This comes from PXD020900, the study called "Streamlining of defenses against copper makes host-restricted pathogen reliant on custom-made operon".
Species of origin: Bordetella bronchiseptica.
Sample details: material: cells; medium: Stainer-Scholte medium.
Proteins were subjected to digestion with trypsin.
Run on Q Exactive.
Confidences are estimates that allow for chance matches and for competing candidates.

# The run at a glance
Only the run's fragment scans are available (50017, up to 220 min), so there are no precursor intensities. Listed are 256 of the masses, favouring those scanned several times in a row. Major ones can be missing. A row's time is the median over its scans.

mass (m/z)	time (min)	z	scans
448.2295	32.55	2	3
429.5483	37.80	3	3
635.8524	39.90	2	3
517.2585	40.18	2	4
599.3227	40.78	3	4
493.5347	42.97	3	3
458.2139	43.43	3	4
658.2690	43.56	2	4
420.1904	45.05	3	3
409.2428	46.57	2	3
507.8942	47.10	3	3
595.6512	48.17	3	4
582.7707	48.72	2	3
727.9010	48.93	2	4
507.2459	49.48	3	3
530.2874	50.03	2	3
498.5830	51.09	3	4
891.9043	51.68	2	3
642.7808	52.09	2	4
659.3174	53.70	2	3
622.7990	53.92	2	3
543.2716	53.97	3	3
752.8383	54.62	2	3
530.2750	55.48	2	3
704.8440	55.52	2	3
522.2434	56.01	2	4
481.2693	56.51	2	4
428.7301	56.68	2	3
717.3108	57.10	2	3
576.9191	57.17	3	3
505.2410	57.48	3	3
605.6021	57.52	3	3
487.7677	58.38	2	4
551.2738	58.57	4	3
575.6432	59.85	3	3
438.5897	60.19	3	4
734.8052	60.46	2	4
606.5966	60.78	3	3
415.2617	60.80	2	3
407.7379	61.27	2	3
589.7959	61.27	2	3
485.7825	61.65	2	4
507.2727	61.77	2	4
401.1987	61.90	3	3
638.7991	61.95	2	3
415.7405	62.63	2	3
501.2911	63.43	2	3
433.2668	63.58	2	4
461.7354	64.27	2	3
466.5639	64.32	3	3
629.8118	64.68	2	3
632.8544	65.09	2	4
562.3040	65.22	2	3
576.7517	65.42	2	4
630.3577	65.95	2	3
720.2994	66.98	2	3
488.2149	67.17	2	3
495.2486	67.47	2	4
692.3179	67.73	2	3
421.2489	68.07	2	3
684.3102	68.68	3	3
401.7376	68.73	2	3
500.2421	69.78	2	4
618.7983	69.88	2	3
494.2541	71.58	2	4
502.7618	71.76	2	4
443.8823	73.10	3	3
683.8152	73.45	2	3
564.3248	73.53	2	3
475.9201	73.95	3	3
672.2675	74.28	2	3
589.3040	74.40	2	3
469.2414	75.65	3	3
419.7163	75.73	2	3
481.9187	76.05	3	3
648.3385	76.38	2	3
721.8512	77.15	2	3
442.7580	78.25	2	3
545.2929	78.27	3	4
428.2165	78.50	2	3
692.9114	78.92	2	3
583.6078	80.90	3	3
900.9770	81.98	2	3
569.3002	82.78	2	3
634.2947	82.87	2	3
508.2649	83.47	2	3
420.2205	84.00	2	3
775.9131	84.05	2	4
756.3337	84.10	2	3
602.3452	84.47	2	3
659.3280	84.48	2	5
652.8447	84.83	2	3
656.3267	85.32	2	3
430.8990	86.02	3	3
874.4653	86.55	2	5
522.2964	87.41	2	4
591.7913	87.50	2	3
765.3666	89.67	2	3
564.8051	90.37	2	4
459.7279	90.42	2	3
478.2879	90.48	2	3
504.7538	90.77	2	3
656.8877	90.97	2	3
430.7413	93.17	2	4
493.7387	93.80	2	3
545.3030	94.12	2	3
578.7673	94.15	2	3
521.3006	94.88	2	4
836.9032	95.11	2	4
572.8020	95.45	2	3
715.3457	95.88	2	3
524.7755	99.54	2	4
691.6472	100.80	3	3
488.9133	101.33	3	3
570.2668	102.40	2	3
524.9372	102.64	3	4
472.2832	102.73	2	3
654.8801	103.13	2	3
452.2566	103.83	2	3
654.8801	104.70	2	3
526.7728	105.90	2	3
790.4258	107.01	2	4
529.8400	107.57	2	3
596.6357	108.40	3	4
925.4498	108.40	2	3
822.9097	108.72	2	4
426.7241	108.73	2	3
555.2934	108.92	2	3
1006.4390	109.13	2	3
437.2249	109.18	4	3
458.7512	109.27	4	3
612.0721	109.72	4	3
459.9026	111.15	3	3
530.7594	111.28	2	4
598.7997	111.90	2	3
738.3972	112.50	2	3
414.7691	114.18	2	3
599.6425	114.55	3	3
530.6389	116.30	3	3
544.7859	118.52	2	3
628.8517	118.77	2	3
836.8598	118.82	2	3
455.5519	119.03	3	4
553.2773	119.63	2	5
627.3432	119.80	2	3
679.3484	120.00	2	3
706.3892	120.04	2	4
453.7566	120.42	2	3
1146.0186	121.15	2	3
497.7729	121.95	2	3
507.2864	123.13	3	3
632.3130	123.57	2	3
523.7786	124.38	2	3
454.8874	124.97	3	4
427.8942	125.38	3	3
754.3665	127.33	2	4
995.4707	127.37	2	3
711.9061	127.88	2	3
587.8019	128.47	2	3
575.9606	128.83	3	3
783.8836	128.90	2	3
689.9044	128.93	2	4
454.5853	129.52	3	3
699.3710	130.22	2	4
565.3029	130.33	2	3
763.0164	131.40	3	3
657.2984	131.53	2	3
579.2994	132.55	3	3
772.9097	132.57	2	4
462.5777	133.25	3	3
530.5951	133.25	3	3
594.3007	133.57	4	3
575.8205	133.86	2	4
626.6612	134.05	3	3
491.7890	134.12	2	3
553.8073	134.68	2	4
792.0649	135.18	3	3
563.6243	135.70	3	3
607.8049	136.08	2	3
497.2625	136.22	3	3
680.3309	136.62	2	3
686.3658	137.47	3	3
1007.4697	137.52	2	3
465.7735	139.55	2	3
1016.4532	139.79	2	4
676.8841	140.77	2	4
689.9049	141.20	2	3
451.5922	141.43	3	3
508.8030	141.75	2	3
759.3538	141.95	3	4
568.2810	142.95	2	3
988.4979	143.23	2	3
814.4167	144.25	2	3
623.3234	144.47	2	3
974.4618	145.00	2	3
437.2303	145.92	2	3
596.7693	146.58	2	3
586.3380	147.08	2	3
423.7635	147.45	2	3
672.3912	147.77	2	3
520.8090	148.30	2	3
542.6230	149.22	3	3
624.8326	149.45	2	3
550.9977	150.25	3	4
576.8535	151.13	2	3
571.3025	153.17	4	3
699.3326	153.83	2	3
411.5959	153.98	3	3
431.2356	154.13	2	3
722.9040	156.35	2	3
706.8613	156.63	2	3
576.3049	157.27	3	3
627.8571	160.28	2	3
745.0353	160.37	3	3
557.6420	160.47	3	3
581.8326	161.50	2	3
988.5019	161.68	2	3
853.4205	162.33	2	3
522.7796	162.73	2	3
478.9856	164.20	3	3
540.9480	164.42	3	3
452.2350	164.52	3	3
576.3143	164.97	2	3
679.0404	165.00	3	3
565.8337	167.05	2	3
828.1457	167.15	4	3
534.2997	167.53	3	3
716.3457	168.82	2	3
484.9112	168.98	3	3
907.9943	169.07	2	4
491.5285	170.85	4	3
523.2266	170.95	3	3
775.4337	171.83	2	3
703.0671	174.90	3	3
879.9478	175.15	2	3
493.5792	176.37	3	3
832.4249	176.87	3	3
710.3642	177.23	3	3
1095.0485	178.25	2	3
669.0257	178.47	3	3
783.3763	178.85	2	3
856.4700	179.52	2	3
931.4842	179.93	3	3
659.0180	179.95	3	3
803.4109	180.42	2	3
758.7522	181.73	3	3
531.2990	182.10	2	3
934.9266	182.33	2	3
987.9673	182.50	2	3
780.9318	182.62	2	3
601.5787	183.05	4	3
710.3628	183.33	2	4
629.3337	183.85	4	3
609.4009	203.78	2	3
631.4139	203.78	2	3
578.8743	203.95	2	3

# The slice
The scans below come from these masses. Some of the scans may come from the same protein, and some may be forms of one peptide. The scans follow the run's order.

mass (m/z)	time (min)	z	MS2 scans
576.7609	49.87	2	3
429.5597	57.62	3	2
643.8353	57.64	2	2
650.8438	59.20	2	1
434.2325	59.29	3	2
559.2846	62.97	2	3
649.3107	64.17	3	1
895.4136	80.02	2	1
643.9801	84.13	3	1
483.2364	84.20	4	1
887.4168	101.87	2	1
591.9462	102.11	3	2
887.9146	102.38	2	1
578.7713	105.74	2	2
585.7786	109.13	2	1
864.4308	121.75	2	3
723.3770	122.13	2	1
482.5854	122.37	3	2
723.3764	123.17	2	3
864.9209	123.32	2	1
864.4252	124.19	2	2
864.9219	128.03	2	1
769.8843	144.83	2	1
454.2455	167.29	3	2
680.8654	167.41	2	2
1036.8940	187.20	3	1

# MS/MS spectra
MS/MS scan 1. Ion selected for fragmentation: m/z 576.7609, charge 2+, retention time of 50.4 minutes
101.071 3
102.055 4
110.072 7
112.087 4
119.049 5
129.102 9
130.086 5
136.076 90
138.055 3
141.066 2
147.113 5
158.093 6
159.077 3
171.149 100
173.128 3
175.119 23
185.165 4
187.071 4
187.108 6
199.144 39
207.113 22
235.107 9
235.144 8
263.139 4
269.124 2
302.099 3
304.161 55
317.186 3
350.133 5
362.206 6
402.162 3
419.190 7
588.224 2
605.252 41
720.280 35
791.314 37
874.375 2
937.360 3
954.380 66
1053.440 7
Ion assignments: 175.119: y1; 304.161: y2; 419.190: y3; 605.252: y5; 720.280: y6; 791.314: y7; 954.380: y8; 1053.440: y9; 199.144: b2; 362.206: b3; 158.093: y1-NH3; 402.162: y3-NH3; 588.224: y5-NH3; 937.360: y8-NH3; 171.149: a2; 159.077: int. AD-CO; 187.071: int. AD; 207.113: int. YA-CO; 235.107: int. YA; 235.144: int. VY-CO; 263.139: int. VY; 302.099: int. DGE; 350.133: int. YAD; 102.055: immonium E; 112.087: immonium R-NH3; 136.076: immonium Y
Best hit: VVYADGEDER
Assignment confidence: confident
Protein: NADP-dependent malic enzyme (maeB, A0A0H3LYV8)

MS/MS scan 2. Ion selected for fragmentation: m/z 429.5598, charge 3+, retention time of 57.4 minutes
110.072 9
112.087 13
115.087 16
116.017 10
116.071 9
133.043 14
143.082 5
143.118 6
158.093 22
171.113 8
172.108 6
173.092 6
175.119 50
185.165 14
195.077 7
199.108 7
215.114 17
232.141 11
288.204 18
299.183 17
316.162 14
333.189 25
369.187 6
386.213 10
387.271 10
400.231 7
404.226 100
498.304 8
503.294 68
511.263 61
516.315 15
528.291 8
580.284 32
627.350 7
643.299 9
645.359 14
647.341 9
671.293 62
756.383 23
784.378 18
Ion assignments: 175.119: y1; 232.141: y2; 333.189: y3; 404.226: y4; 503.294: y5; 143.082: b2; 299.183: b3; 511.263: b5; 671.293: b6; 784.378: b7; 158.093: y1-NH3; 215.114: y2-NH3; 316.162: y3-NH3; 386.213: y4-H2O; 115.087: a2; 643.299: a6; 756.383: a7; 143.118: int. VA-CO; 171.113: int. VA; 173.092: int. AT; 369.187: int. RPD; 112.087: immonium R-NH3; 133.043: immonium C(cam)
Best hit: AARPDC[Carbamidomethyl]IVATGR
Assignment confidence: confident
Protein: NADP-dependent malic enzyme (maeB, A0A0H3LYV8)

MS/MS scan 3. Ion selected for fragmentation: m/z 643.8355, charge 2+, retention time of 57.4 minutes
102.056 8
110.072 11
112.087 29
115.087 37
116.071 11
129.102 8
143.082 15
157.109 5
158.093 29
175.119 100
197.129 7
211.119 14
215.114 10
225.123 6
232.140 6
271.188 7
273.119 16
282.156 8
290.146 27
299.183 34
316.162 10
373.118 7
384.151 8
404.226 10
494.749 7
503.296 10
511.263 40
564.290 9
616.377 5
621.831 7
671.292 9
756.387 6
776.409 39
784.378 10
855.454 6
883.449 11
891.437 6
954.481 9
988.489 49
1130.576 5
Same neutral mass as scan 2, at another charge and at about the same time. The peaks in common include that scan's b3, b5, b6, b7, y1, y2, y4 and y5.
Ion assignments: 175.119: y1; 232.140: y2; 404.226: y4; 503.296: y5; 616.377: y6; 776.409: y7; 891.437: y8; 988.489: y9; 494.749: y9^2; 143.082: b2; 299.183: b3; 511.263: b5; 671.292: b6; 784.378: b7; 883.449: b8; 954.481: b9; 157.109: y1-H2O; 158.093: y1-NH3; 215.114: y2-NH3; 316.162: y3-NH3; 564.290: y10-NH3^2; 282.156: b3-NH3; 115.087: a2; 271.188: a3; 756.387: a7; 855.454: a8; 373.118: int. PDC[Carbamidomethyl]; 112.087: immonium R-NH3
Best hit: AARPDC[Carbamidomethyl]IVATGR
Assignment confidence: confident
Protein: NADP-dependent malic enzyme (maeB, A0A0H3LYV8)

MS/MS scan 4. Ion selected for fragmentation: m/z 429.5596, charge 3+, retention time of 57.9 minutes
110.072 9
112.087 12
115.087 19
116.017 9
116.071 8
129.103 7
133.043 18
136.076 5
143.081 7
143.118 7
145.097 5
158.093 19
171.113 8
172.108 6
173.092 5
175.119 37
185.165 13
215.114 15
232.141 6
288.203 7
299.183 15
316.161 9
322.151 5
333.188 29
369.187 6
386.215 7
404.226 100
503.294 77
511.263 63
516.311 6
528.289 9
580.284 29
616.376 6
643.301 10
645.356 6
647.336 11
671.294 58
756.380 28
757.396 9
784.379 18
The same neutral mass as scan 3, in a different charge state. Shared peaks include that scan's b5, b6, b7, y1, y2, y4, y5 and y6.
Ion assignments: 175.119: y1; 232.141: y2; 333.188: y3; 404.226: y4; 503.294: y5; 616.376: y6; 143.081: b2; 299.183: b3; 511.263: b5; 671.294: b6; 784.379: b7; 158.093: y1-NH3; 215.114: y2-NH3; 316.161: y3-NH3; 386.215: y4-H2O; 115.087: a2; 643.301: a6; 756.380: a7; 143.118: int. VA-CO; 145.097: int. AT-CO; 171.113: int. VA; 173.092: int. AT; 369.187: int. RPD; 112.087: immonium R-NH3; 133.043: immonium C(cam)
Best hit: AARPDC[Carbamidomethyl]IVATGR
Assignment confidence: confident
Protein: NADP-dependent malic enzyme (maeB, A0A0H3LYV8)

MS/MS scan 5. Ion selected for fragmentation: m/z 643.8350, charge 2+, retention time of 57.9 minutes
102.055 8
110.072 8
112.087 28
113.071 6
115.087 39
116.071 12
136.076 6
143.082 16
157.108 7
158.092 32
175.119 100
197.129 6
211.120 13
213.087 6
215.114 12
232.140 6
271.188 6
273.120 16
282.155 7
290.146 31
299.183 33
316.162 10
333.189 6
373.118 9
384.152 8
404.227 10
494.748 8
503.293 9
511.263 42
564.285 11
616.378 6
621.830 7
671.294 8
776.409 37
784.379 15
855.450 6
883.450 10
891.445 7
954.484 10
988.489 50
The same precursor as scan 3. Recurring here: that scan's y1, y2, y4, y5, y6, y7, y9 and y9^2.
Ion assignments: 175.119: y1; 232.140: y2; 333.189: y3; 404.227: y4; 503.293: y5; 616.378: y6; 776.409: y7; 988.489: y9; 494.748: y9^2; 143.082: b2; 299.183: b3; 511.263: b5; 671.294: b6; 784.379: b7; 883.450: b8; 954.484: b9; 157.108: y1-H2O; 158.092: y1-NH3; 215.114: y2-NH3; 316.162: y3-NH3; 564.285: y10-NH3^2; 282.155: b3-NH3; 115.087: a2; 271.188: a3; 855.450: a8; 213.087: int. PD; 373.118: int. PDC[Carbamidomethyl]; 112.087: immonium R-NH3
Best hit: AARPDC[Carbamidomethyl]IVATGR
Assignment confidence: confident
Protein: NADP-dependent malic enzyme (maeB, A0A0H3LYV8)

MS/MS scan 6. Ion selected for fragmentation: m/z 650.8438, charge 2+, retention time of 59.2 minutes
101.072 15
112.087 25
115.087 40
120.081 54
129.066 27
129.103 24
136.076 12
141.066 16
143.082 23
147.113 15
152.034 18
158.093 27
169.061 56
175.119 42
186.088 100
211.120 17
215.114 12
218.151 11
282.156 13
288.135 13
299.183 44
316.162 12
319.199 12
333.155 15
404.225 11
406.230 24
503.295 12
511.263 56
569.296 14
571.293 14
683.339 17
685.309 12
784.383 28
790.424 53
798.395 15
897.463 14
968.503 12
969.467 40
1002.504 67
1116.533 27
Ion assignments: 175.119: y1; 404.225: y4; 790.424: y7; 1002.504: y9; 143.082: b2; 299.183: b3; 511.263: b5; 784.383: b7; 897.463: b8; 968.503: b9; 158.093: y1-NH3; 215.114: y2-NH3; 316.162: y3-NH3; 571.293: y10-NH3^2; 282.156: b3-NH3; 115.087: a2; 112.087: immonium R-NH3
Best hit: AARPDC[Carbamidomethyl]IIATGR
Assignment confidence: confident
Protein: a variant or close relative of NADP-dependent malic enzyme (maeB, A0A0H3LYV8)
Likely co-fragmented peptide: GQFGQTNYSTAK/2 at m/z 651.31, with 147.113: y1; 186.088: b2; 218.151: y2; 319.199: y3; 333.155: b3; 406.230: y4; 569.296: y5; 683.339: y6; 969.467: y9; 1116.533: y10

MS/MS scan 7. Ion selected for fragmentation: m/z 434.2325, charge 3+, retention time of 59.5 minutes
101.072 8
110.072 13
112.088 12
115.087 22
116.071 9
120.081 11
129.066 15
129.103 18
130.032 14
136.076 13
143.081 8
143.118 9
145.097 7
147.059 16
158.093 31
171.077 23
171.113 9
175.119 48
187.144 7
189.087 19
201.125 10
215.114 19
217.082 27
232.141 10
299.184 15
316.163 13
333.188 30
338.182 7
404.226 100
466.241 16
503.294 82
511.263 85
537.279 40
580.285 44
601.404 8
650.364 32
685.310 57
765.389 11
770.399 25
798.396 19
The same neutral mass as scan 6, in a different charge state and at about the same time. Recurring here: that scan's b2, b3, b5, y1 and y4.
Ion assignments: 175.119: y1; 232.141: y2; 333.188: y3; 404.226: y4; 143.081: b2; 299.184: b3; 511.263: b5; 158.093: y1-NH3; 215.114: y2-NH3; 316.163: y3-NH3; 115.087: a2; 112.088: immonium R-NH3
Best hit: AARPDC[Carbamidomethyl]IIATGR
Assignment confidence: confident
Protein: a variant or close relative of NADP-dependent malic enzyme (maeB, A0A0H3LYV8)
Likely co-fragmented peptide: TDLAQYR/2 at m/z 433.72, with 217.082: b2; 338.182: y2; 466.241: y3; 537.279: y4; 650.364: y5; 765.389: y6

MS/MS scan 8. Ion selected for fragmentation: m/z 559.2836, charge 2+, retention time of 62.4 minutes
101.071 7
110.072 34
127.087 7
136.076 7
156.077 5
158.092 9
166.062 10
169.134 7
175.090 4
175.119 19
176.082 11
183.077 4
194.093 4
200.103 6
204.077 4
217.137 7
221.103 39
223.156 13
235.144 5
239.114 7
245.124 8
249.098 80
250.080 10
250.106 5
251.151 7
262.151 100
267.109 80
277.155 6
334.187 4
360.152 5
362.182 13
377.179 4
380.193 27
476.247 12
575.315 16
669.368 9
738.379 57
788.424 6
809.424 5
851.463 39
Ion assignments: 175.119: y1; 262.151: y2; 377.179: y3; 476.247: y4; 575.315: y5; 738.379: y6; 851.463: y7; 267.109: b2; 380.193: b3; 158.092: y1-NH3; 245.124: y2-NH3; 360.152: y3-NH3; 249.098: b2-H2O; 362.182: b3-H2O; 239.114: a2; 223.156: int. HI-CO; 251.151: int. HI; 277.155: int. IY; 110.072: immonium H; 136.076: immonium Y
Best hit: EHIYVVDSR
Assignment confidence: confident
Protein: NADP-dependent malic enzyme (maeB, A0A0H3LYV8)

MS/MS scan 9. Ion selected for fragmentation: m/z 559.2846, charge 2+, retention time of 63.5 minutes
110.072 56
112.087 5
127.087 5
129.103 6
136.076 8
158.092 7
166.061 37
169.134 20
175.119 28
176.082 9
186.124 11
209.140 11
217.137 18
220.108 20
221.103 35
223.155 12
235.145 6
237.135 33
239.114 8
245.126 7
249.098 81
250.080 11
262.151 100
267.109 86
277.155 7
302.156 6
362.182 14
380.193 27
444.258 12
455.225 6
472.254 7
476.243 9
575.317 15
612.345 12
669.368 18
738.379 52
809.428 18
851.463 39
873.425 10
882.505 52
Same precursor as scan 8. Shared peaks include scan 8's b2, b3, y1, y2, y4, y5, y6 and y7.
Ion assignments: 175.119: y1; 262.151: y2; 476.243: y4; 575.317: y5; 738.379: y6; 851.463: y7; 267.109: b2; 380.193: b3; 158.092: y1-NH3; 245.126: y2-NH3; 249.098: b2-H2O; 362.182: b3-H2O; 239.114: a2; 277.155: int. IY; 110.072: immonium H; 112.087: immonium R-NH3; 136.076: immonium Y
Best hit: EHIYVVDSR
Assignment confidence: confident
Protein: NADP-dependent malic enzyme (maeB, A0A0H3LYV8)

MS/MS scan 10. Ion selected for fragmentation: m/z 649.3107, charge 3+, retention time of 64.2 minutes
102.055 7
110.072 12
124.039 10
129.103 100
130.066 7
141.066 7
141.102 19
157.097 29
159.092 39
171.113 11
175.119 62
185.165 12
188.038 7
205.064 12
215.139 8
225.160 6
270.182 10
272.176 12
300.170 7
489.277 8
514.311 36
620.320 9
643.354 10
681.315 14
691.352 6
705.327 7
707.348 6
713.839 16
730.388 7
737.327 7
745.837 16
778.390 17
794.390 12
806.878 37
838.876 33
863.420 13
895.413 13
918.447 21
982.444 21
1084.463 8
Ion assignments: 175.119: y1; 514.311: y4; 643.354: y5; 681.315: y11^2; 745.837: y12^2; 838.876: y13^2; 895.413: y14^2; 157.097: b2; 270.182: b3; 713.839: y12-CH4SO^2; 737.327: y12-NH3^2; 806.878: y13-CH4SO^2; 863.420: y14-CH4SO^2; 129.103: a2; 272.176: int. IW-CO; 300.170: int. IW; 102.055: immonium E; 159.092: immonium W
Best hit: GVIWEGRDENM[Oxidation]EPNKR
Assignment confidence: probable
Protein: NADP-dependent malic enzyme (maeB, A0A0H3LYV8)

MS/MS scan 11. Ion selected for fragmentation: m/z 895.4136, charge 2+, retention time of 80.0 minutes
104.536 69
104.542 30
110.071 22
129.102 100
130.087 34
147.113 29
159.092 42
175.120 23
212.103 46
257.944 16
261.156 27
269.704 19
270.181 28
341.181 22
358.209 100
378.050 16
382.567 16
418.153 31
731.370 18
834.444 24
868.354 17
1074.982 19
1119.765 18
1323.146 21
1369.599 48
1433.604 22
Ion assignments: 147.113: y1; 261.156: y2; 358.209: y3; 270.181: b3; 130.087: y1-NH3; 341.181: y3-NH3; 129.102: a2; 212.103: int. PN; 159.092: immonium W
Best hit: GVIWEGRDENM[Oxidation]EPNK
Assignment confidence: probable
Protein: NADP-dependent malic enzyme (maeB, A0A0H3LYV8)

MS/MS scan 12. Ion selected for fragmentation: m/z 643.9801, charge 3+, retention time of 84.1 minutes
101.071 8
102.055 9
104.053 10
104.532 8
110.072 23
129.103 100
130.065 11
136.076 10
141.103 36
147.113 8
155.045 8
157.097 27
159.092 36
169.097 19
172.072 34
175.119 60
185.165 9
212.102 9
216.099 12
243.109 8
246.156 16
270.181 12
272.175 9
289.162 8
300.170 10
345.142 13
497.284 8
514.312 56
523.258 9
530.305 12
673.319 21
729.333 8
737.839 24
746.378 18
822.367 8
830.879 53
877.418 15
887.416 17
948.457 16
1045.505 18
Relative to scan 10, the neutral mass is about 15.99 Da lighter. The peaks in common include scan 10's b2, b3, y1 and y4. Shifted by that mass, divided by the ion's charge: that scan's y11^2 to 673.319, y12^2 to 737.839, y13^2 to 830.879, y14^2 to 887.416.
Ion assignments: 175.119: y1; 514.312: y4; 673.319: y11^2; 737.839: y12^2; 830.879: y13^2; 887.416: y14^2; 157.097: b2; 270.181: b3; 497.284: y4-NH3; 729.333: y12-NH3^2; 822.367: y13-NH3^2; 129.103: a2; 212.102: int. PN; 272.175: int. IW-CO; 300.170: int. IW; 102.055: immonium E; 104.053: immonium M; 159.092: immonium W
Best hit: GVIWEGRDENMEPNKR
Assignment confidence: probable
Protein: NADP-dependent malic enzyme (maeB, A0A0H3LYV8)

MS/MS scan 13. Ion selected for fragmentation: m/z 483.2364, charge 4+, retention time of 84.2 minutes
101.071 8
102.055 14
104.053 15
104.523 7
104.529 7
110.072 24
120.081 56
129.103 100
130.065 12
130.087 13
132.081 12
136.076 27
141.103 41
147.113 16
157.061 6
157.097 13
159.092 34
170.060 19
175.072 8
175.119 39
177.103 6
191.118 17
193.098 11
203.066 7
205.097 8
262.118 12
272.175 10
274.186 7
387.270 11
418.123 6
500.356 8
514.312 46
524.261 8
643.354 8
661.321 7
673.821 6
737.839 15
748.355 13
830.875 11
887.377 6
Same neutral mass as scan 12, at another charge and at about the same time. Shared peaks include that scan's b2, y1, y4, y12^2 and y13^2.
Ion assignments: 175.119: y1; 514.312: y4; 643.354: y5; 737.839: y12^2; 830.875: y13^2; 157.097: b2; 129.103: a2; 102.055: immonium E; 104.053: immonium M; 159.092: immonium W
Best hit: GVIWEGRDENMEPNKR
Assignment confidence: probable
Protein: NADP-dependent malic enzyme (maeB, A0A0H3LYV8)

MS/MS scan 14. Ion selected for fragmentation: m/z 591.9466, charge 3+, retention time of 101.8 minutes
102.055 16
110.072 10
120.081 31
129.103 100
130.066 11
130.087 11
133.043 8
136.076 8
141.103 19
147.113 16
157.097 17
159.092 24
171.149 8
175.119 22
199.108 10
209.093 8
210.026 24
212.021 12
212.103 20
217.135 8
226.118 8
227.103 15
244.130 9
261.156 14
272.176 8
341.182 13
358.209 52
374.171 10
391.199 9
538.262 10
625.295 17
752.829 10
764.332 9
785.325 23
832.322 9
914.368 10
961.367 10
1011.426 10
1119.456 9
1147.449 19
Relative to scan 11, this peptide measures about 15.99 Da lighter. Recurring here: scan 11's y1, y2 and y3.
Ion assignments: 147.113: y1; 261.156: y2; 358.209: y3; 244.130: y4^2; 752.829: y12^2; 157.097: b2; 130.087: y1-NH3; 341.182: y3-NH3; 129.103: a2; 199.108: int. EP-CO; 209.093: int. EP-H2O; 212.103: int. PN; 227.103: int. EP; 102.055: immonium E; 159.092: immonium W
Best hit: GVIWEGRDENMEPNK
Assignment confidence: probable
Protein: NADP-dependent malic enzyme (maeB, A0A0H3LYV8)
Likely co-fragmented peptide: M[Oxidation]DKPFEPEC[Carbamidomethyl]SFSER/3 at m/z 592.25, with 175.119: y1; 538.262: y4; 625.295: y5; 764.332: b6; 785.325: y6; 914.368: y7; 1011.426: y8

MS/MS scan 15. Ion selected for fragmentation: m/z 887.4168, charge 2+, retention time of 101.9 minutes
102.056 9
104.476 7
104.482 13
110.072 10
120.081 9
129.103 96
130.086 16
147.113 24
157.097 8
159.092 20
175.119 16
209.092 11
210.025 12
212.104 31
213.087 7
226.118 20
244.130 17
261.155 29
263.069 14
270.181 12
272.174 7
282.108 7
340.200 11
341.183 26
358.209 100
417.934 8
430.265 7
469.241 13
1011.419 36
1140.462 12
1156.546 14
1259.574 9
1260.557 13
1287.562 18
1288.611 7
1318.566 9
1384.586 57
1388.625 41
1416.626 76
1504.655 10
The same neutral mass as scan 14, at another charge and at about the same time. Shared peaks include scan 14's b2, y1, y2 and y3.
Ion assignments: 147.113: y1; 261.155: y2; 358.209: y3; 1318.566: y11; 1504.655: y12; 157.097: b2; 270.181: b3; 1156.546: b10; 1287.562: b11; 1416.626: b12; 130.086: y1-NH3; 244.130: y2-NH3; 340.200: y3-H2O; 341.183: y3-NH3; 469.241: y4-H2O; 129.103: a2; 1388.625: a12; 212.104: int. PN; 102.056: immonium E; 159.092: immonium W
Best hit: GVIWEGRDENMEPNK
Assignment confidence: confident
Protein: NADP-dependent malic enzyme (maeB, A0A0H3LYV8)

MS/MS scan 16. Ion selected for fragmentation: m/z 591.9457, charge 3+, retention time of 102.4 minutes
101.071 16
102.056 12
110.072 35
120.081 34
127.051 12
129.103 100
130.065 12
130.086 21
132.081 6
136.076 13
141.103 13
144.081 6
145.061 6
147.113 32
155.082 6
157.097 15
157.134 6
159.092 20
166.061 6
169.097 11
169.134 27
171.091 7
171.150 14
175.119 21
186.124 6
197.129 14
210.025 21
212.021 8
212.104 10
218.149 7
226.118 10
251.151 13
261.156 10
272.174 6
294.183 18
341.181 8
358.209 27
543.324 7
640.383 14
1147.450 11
Same precursor as scan 14. The peaks in common include scan 14's b2, y1, y2 and y3.
Ion assignments: 147.113: y1; 261.156: y2; 358.209: y3; 157.097: b2; 130.086: y1-NH3; 341.181: y3-NH3; 171.091: y3-NH3^2; 129.103: a2; 102.056: immonium E; 159.092: immonium W
Best hit: GVIWEGRDENMEPNK
Assignment confidence: probable
Protein: NADP-dependent malic enzyme (maeB, A0A0H3LYV8)

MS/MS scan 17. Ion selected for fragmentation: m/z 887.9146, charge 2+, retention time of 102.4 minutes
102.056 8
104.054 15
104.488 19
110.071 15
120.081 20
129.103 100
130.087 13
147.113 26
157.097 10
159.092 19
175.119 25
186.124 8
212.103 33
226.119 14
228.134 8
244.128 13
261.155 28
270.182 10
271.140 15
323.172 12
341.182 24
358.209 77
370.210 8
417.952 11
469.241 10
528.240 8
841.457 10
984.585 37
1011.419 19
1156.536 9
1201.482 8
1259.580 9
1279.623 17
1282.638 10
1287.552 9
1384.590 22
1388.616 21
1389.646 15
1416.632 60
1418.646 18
Ion assignments: 147.113: y1; 261.155: y2; 358.209: y3; 157.097: b2; 270.182: b3; 1156.536: b10; 1416.632: b12; 130.087: y1-NH3; 244.128: y2-NH3; 341.182: y3-NH3; 469.241: y4-H2O; 129.103: a2; 212.103: int. PN; 102.056: immonium E; 104.054: immonium M; 159.092: immonium W
Best hit: GVIWEGRDENMEPNK via the M+1 peak
Assignment confidence: probable
Protein: NADP-dependent malic enzyme (maeB, A0A0H3LYV8)

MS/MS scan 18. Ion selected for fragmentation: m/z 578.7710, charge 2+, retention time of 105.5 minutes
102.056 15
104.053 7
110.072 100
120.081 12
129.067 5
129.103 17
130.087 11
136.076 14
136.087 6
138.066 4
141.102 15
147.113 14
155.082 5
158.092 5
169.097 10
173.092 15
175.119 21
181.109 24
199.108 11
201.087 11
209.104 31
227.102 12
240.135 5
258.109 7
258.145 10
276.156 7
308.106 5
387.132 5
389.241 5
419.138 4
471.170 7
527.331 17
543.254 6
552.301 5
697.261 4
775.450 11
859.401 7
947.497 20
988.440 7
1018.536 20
Ion assignments: 147.113: y1; 276.156: y2; 389.241: y3; 552.301: y4; 859.401: y6; 988.440: y7; 543.254: y8^2; 169.097: b2; 129.103: y1-H2O; 130.087: y1-NH3; 258.145: y2-H2O; 141.102: a2; 387.132: int. PEC[Carbamidomethyl]; 471.170: int. C[Carbamidomethyl]FY; 697.261: int. PEC[Carbamidomethyl]FY; 102.056: immonium E; 120.081: immonium F; 136.076: immonium Y
Best hit: APEC[Carbamidomethyl]FYIEK
Assignment confidence: confident
Protein: NADP-dependent malic enzyme (maeB, A0A0H3LYV8)

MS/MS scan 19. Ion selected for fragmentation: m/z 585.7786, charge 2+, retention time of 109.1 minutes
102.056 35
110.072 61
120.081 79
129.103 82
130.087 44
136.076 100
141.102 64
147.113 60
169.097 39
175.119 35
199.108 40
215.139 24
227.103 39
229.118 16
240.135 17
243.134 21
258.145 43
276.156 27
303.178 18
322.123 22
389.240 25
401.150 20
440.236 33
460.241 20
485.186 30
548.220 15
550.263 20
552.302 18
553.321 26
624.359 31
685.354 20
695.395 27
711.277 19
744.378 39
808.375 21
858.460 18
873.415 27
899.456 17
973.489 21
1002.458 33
Relative to scan 18, the neutral mass is about 14.02 Da heavier. The peaks in common include scan 18's b2, y1, y2, y3 and y4. Shifted by that mass, divided by the ion's charge: scan 18's y6 to 873.415, y7 to 1002.458, y8^2 to 550.263.
Ion assignments: 147.113: y1; 276.156: y2; 389.240: y3; 552.302: y4; 873.415: y6; 1002.458: y7; 550.263: y8^2; 169.097: b2; 129.103: y1-H2O; 130.087: y1-NH3; 258.145: y2-H2O; 141.102: a2; 199.108: int. PE-CO; 215.139: int. IE-CO; 227.103: int. PE; 243.134: int. IE; 322.123: int. C[Propionamide]F; 401.150: int. PEC[Propionamide]; 485.186: int. C[Propionamide]FY; 548.220: int. PEC[Propionamide]F; 711.277: int. PEC[Propionamide]FY; 102.056: immonium E; 120.081: immonium F; 136.076: immonium Y
Best hit: APEC[Propionamide]FYIEK
Assignment confidence: likely
Protein: NADP-dependent malic enzyme (maeB, A0A0H3LYV8), if the peptide is right

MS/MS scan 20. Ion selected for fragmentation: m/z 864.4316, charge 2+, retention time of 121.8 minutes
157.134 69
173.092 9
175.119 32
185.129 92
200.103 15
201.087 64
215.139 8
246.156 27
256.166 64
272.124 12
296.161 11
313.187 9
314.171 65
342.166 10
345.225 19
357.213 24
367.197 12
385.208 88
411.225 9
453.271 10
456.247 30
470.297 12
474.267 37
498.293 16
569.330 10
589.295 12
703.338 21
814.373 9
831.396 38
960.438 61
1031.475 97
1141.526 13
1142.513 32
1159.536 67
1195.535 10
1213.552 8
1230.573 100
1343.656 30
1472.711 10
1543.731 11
Ion assignments: 175.119: y1; 246.156: y2; 345.225: y3; 474.267: y4; 589.295: y5; 703.338: y6; 831.396: y7; 960.438: y8; 1031.475: y9; 1159.536: y10; 1230.573: y11; 1343.656: y12; 1472.711: y13; 1543.731: y14; 185.129: b2; 256.166: b3; 385.208: b4; 498.293: b5; 569.330: b6; 814.373: y7-NH3; 1141.526: y10-H2O; 1142.513: y10-NH3; 1213.552: y11-NH3; 367.197: b4-H2O; 157.134: a2; 357.213: a4; 470.297: a5; 173.092: int. AE-CO; 200.103: int. AQ; 201.087: int. AE; 296.161: int. IAE-H2O; 313.187: int. LAQ; 314.171: int. IAE
Best hit: AIAELAQAEQNDEVAR
Assignment confidence: confident
Protein: NADP-dependent malic enzyme (maeB, A0A0H3LYV8)

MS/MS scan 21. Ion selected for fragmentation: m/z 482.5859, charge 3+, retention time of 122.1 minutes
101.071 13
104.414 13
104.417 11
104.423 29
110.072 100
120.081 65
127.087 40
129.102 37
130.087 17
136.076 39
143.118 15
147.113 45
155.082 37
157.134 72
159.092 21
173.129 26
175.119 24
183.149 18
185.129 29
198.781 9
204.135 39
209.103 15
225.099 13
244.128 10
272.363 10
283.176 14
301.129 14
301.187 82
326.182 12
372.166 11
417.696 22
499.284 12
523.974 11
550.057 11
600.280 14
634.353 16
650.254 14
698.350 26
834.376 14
Ion assignments: 147.113: y1; 204.135: y2; 301.187: y3; 499.284: y5; 185.129: b2; 129.102: y1-H2O; 130.087: y1-NH3; 283.176: y3-H2O; 157.134: a2; 127.087: int. PG-CO; 155.082: int. PG; 209.103: int. HA; 301.129: int. YH; 372.166: int. YHA; 110.072: immonium H; 136.076: immonium Y
Best hit: LALDYHAYPTPGK
Assignment confidence: probable
Protein: NADP-dependent malic enzyme (maeB, A0A0H3LYV8)

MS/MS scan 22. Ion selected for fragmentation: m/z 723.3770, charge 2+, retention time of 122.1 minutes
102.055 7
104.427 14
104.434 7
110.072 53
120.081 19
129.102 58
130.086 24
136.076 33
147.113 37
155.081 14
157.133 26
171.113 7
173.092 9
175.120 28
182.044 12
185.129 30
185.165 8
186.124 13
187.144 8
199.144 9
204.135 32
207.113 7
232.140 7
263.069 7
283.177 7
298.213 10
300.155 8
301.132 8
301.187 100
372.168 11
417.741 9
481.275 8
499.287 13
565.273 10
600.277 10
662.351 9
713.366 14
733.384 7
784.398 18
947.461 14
The same neutral mass as scan 21, at another charge and at about the same time. Recurring here: that scan's b2, y1, y2, y3 and y5.
Ion assignments: 147.113: y1; 204.135: y2; 301.187: y3; 499.287: y5; 662.351: y6; 733.384: y7; 185.129: b2; 298.213: b3; 713.366: b6; 784.398: b7; 947.461: b8; 129.102: y1-H2O; 130.086: y1-NH3; 186.124: y2-H2O; 283.177: y3-H2O; 481.275: y5-H2O; 157.133: a2; 155.081: int. PG; 300.155: int. ALD; 301.132: int. YH; 372.168: int. YHA; 110.072: immonium H; 136.076: immonium Y
Best hit: LALDYHAYPTPGK
Assignment confidence: confident
Protein: NADP-dependent malic enzyme (maeB, A0A0H3LYV8)

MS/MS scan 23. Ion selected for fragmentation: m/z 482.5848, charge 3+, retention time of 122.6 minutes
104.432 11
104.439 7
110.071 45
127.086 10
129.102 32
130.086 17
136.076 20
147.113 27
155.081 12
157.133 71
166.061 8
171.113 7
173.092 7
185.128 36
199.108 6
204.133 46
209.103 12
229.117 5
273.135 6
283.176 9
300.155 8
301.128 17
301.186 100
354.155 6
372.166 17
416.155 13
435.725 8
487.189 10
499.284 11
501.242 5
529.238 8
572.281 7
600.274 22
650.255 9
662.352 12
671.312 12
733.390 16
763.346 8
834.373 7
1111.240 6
The same precursor as scan 21. Recurring here: scan 21's b2, y1, y2, y3 and y5.
Ion assignments: 147.113: y1; 204.133: y2; 301.186: y3; 499.284: y5; 662.352: y6; 733.390: y7; 435.725: y8^2; 185.128: b2; 129.102: y1-H2O; 130.086: y1-NH3; 283.176: y3-H2O; 157.133: a2; 127.086: int. PG-CO; 155.081: int. PG; 171.113: int. PT-CO; 199.108: int. PT; 209.103: int. HA; 229.117: int. LD; 273.135: int. YH-CO; 300.155: int. ALD; 301.128: int. YH; 372.166: int. YHA; 416.155: int. DYH; 487.189: int. DYHA; 529.238: int. LDYH; 110.071: immonium H; 136.076: immonium Y
Best hit: LALDYHAYPTPGK
Assignment confidence: confident
Protein: NADP-dependent malic enzyme (maeB, A0A0H3LYV8)

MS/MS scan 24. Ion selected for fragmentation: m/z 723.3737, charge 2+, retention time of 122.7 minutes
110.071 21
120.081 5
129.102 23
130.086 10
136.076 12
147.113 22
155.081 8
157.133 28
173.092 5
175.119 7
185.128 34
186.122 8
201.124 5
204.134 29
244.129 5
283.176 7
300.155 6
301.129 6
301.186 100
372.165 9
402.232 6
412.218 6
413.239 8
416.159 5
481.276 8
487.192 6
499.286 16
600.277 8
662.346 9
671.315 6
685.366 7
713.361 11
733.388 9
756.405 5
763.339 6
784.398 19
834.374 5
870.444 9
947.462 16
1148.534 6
The same neutral mass as scan 23, in a different charge state and at about the same time. Shared peaks include scan 23's b2, y1, y2, y3, y5, y6 and y7.
Ion assignments: 147.113: y1; 204.134: y2; 301.186: y3; 402.232: y4; 499.286: y5; 662.346: y6; 733.388: y7; 870.444: y8; 1148.534: y10; 185.128: b2; 413.239: b4; 713.361: b6; 784.398: b7; 947.462: b8; 129.102: y1-H2O; 130.086: y1-NH3; 186.122: y2-H2O; 283.176: y3-H2O; 481.276: y5-H2O; 157.133: a2; 685.366: a6; 756.405: a7; 155.081: int. PG; 300.155: int. ALD; 301.129: int. YH; 372.165: int. YHA; 416.159: int. DYH; 487.192: int. DYHA; 110.071: immonium H; 136.076: immonium Y
Best hit: LALDYHAYPTPGK
Assignment confidence: confident
Protein: NADP-dependent malic enzyme (maeB, A0A0H3LYV8)

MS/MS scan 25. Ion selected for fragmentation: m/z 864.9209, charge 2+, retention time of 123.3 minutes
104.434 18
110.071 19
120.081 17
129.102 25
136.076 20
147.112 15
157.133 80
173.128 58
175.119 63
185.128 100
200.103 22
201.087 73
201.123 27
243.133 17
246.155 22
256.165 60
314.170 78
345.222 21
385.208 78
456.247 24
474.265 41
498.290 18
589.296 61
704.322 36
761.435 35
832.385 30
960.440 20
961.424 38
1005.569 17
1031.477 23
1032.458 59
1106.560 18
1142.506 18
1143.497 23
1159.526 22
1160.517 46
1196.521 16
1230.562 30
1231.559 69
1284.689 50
Compared with scan 20, this peptide measures about 0.98 Da heavier. Shared peaks include that scan's b3, b4, b5, y1, y2, y3, y4 and y5. Moved by the same mass: that scan's y6 to 704.322, y7 to 832.385, y8 to 961.424, y9 to 1032.458, y10 to 1160.517.
Ion assignments: 175.119: y1; 246.155: y2; 345.222: y3; 474.265: y4; 589.296: y5; 704.322: y6; 832.385: y7; 961.424: y8; 1032.458: y9; 1160.517: y10; 1231.559: y11; 185.128: b2; 256.165: b3; 385.208: b4; 498.290: b5; 1142.506: y10-H2O; 1143.497: y10-NH3; 157.133: a2; 200.103: int. AQ; 201.087: int. AE; 243.133: int. EL; 314.170: int. IAE
Best hit: AIAELAQAEQN[Deamidated]DEVAR
Assignment confidence: confident
Protein: NADP-dependent malic enzyme (maeB, A0A0H3LYV8)

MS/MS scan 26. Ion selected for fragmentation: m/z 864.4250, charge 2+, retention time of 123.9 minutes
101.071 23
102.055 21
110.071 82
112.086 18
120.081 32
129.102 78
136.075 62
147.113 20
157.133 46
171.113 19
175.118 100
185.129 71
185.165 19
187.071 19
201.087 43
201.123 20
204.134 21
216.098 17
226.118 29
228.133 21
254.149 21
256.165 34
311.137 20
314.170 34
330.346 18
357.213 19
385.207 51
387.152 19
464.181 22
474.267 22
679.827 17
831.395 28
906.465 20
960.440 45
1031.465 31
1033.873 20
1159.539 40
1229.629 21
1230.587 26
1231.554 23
The same precursor as scan 20, but 2 min later. Shared peaks include that scan's b4, y1, y4, y7, y8, y9, y10 and y11.
Ion assignments: 175.118: y1; 474.267: y4; 831.395: y7; 960.440: y8; 1031.465: y9; 1159.539: y10; 1230.587: y11; 185.129: b2; 256.165: b3; 385.207: b4; 157.133: a2; 357.213: a4; 314.170: int. IAE; 101.071: immonium Q; 102.055: immonium E; 112.086: immonium R-NH3
Best hit: AIAELAQAEQNDEVAR
Assignment confidence: probable
Protein: NADP-dependent malic enzyme (maeB, A0A0H3LYV8)

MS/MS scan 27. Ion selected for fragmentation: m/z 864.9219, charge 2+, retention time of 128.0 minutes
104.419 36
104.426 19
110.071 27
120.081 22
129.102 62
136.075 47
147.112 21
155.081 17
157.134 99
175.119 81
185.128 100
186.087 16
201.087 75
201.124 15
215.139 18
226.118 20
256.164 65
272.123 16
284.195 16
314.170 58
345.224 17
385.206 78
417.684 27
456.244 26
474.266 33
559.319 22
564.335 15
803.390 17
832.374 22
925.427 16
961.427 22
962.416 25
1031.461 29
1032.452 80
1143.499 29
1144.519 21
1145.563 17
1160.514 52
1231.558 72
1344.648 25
Same precursor as scan 25, but 5 min later. The peaks in common include that scan's y1, y3, y4, y7, y8, y9, y10 and y11.
Ion assignments: 175.119: y1; 345.224: y3; 474.266: y4; 832.374: y7; 961.427: y8; 1032.452: y9; 1160.514: y10; 1231.558: y11; 1344.648: y12; 185.128: b2; 256.164: b3; 385.206: b4; 1143.499: y10-NH3; 157.134: a2; 201.087: int. AE; 314.170: int. IAE
Best hit: AIAELAQAEQN[Deamidated]DEVAR
Assignment confidence: possible
Alternatives: AIAELAQAEQ[Deamidated]NDEVAR, unlikely
Protein: NADP-dependent malic enzyme (maeB, A0A0H3LYV8)

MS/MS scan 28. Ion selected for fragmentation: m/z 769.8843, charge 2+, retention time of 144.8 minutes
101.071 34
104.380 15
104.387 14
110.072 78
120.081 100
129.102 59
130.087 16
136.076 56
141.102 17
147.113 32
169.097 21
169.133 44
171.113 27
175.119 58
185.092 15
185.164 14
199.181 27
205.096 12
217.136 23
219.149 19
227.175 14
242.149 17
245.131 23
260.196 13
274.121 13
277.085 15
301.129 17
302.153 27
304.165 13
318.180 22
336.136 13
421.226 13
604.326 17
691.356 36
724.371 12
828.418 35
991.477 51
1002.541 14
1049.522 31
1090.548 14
Ion assignments: 175.119: y1; 604.326: y5; 691.356: y6; 828.418: y7; 991.477: y8; 1090.548: y9; 245.131: b2; 302.153: b3; 217.136: a2; 205.096: int. GF; 242.149: int. QL; 301.129: int. YH; 304.165: int. GFV; 336.136: int. MGF; 101.071: immonium Q; 110.072: immonium H; 120.081: immonium F; 136.076: immonium Y
Best hit: LMGFVYHSGQLMR
Assignment confidence: confident
Protein: NADP-dependent malic enzyme (maeB, A0A0H3LYV8)

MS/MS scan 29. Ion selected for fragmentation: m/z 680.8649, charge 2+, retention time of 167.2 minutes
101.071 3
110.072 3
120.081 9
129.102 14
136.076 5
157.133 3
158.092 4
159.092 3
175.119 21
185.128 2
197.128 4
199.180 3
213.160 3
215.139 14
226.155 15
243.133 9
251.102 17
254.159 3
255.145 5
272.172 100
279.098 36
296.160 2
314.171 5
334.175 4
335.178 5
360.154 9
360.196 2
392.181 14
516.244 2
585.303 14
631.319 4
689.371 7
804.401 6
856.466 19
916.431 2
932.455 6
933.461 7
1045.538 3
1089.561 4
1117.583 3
Ion assignments: 175.119: y1; 272.172: y2; 631.319: y5; 856.466: y7; 279.098: b2; 392.181: b3; 1089.561: b9; 158.092: y1-NH3; 254.159: y2-H2O; 255.145: y2-NH3; 585.303: b10-NH3^2; 251.102: a2; 226.155: int. PK; 360.154: int. PFD; 120.081: immonium F; 136.076: immonium Y
Best hit: DYLIPKPFDPR
Assignment confidence: possible
Alternatives: DYIIPKPFDPR, possible
Protein: NADP-dependent malic enzyme (maeB, A0A0H3LYV8)

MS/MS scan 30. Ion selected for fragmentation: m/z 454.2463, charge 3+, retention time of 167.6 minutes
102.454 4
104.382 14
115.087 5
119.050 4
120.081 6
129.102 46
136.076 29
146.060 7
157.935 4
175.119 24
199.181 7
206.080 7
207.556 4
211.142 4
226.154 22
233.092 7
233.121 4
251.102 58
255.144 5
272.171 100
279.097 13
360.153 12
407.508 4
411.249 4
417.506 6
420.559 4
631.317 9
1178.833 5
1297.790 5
Ion assignments: 175.119: y1; 272.171: y2; 631.317: y5; 279.097: b2; 255.144: y2-NH3; 251.102: a2; 211.142: int. IP; 226.154: int. PK; 360.153: int. PFD; 120.081: immonium F; 136.076: immonium Y
Best hit: DYLIPKPFDPR
Assignment confidence: possible
Alternatives: DYIIPKPFDPR, possible
Protein: NADP-dependent malic enzyme (maeB, A0A0H3LYV8)

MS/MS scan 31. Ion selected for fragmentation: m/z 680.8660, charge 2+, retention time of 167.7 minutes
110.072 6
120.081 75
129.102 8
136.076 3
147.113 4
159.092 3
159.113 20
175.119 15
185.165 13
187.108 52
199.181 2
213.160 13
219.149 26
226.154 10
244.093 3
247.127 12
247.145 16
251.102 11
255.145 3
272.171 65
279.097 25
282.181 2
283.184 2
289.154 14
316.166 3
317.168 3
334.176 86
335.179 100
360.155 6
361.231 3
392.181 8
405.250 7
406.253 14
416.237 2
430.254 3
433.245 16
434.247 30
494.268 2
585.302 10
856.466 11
Ion assignments: 175.119: y1; 272.171: y2; 316.166: y5^2; 856.466: y7; 279.097: b2; 392.181: b3; 255.145: y2-NH3; 585.302: b10-NH3^2; 251.102: a2; 360.155: int. PFD; 120.081: immonium F; 136.076: immonium Y
Best hit: DYLIPKPFDPR
Assignment confidence: possible
Alternatives: DYIIPKPFDPR, possible
Protein: NADP-dependent malic enzyme (maeB, A0A0H3LYV8)

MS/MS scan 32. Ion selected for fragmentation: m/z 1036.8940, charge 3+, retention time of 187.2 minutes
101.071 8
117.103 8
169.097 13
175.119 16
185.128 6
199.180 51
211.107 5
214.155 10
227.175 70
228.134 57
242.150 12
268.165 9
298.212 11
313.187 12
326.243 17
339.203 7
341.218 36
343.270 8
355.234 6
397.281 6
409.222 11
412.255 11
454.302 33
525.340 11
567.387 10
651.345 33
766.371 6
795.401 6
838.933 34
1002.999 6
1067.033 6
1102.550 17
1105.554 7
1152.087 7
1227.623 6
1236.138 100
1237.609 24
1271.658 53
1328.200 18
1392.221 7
Ion assignments: 175.119: y1; 409.222: y3; 651.345: y5; 766.371: y6; 1105.554: y9; 838.933: y15^2; 1002.999: y19^2; 1067.033: y20^2; 1102.550: y21^2; 1152.087: y22^2; 1236.138: y24^2; 1271.658: y25^2; 1328.200: y26^2; 1392.221: y27^2; 227.175: b2; 326.243: b3; 454.302: b4; 567.387: b5; 1227.623: y24-NH3^2; 199.180: a2; 169.097: int. AP; 185.128: int. IA; 214.155: int. QI-CO; 228.134: int. VQ; 242.150: int. QI; 268.165: int. PAV; 313.187: int. QIA; 339.203: int. APAV; 341.218: int. IVQ; 412.255: int. VQIA; 101.071: immonium Q
Best hit: LIVQIAPAVAQAAADSGVATRPIEDIEAYR
Assignment confidence: confident
Protein: NADP-dependent malic enzyme (maeB, A0A0H3LYV8)

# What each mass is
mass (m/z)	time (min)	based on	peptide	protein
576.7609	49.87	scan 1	VVYADGEDER	maeB
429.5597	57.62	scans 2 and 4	AARPDC[Carbamidomethyl]IVATGR	maeB
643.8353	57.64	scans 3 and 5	AARPDC[Carbamidomethyl]IVATGR	maeB
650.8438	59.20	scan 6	AARPDC[Carbamidomethyl]IIATGR	a variant or close relative of maeB
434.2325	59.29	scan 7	AARPDC[Carbamidomethyl]IIATGR	a variant or close relative of maeB
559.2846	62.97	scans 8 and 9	EHIYVVDSR	maeB
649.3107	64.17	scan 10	GVIWEGRDENM[Oxidation]EPNKR	maeB
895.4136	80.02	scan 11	GVIWEGRDENM[Oxidation]EPNK	maeB
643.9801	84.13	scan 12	GVIWEGRDENMEPNKR	maeB
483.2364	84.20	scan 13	GVIWEGRDENMEPNKR	maeB
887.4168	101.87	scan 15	GVIWEGRDENMEPNK	maeB
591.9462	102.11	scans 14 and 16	GVIWEGRDENMEPNK	maeB
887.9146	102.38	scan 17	GVIWEGRDENMEPNK via the M+1 peak	maeB
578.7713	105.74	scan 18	APEC[Carbamidomethyl]FYIEK	maeB
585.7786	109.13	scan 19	APEC[Propionamide]FYIEK (uncertain)	maeB, if the peptide is right
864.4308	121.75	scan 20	AIAELAQAEQNDEVAR	maeB
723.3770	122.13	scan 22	LALDYHAYPTPGK	maeB
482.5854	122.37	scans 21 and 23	LALDYHAYPTPGK	maeB
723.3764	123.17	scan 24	LALDYHAYPTPGK	maeB
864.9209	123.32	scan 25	AIAELAQAEQN[Deamidated]DEVAR	maeB
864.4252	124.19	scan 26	AIAELAQAEQNDEVAR	maeB
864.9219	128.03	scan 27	AIAELAQAEQN[Deamidated]DEVAR (site uncertain)	maeB
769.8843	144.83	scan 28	LMGFVYHSGQLMR	maeB
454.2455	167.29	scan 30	DYLIPKPFDPR (I or L uncertain)	maeB
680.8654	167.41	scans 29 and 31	DYLIPKPFDPR (I or L uncertain)	maeB
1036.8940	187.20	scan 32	LIVQIAPAVAQAAADSGVATRPIEDIEAYR	maeB

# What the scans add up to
- Scans 1, 2, 3, 4, 5, 6, 7, 8, 9, 10, 11, 12, 13, 14, 15, 16, 17, 18, 20, 21, 22, 23, 24, 25, 26, 27, 28, 29, 30, 31 and 32: 12 peptides of NADP-dependent malic enzyme (maeB, A0A0H3LYV8) or of its close relatives. Scan 19 may belong here too.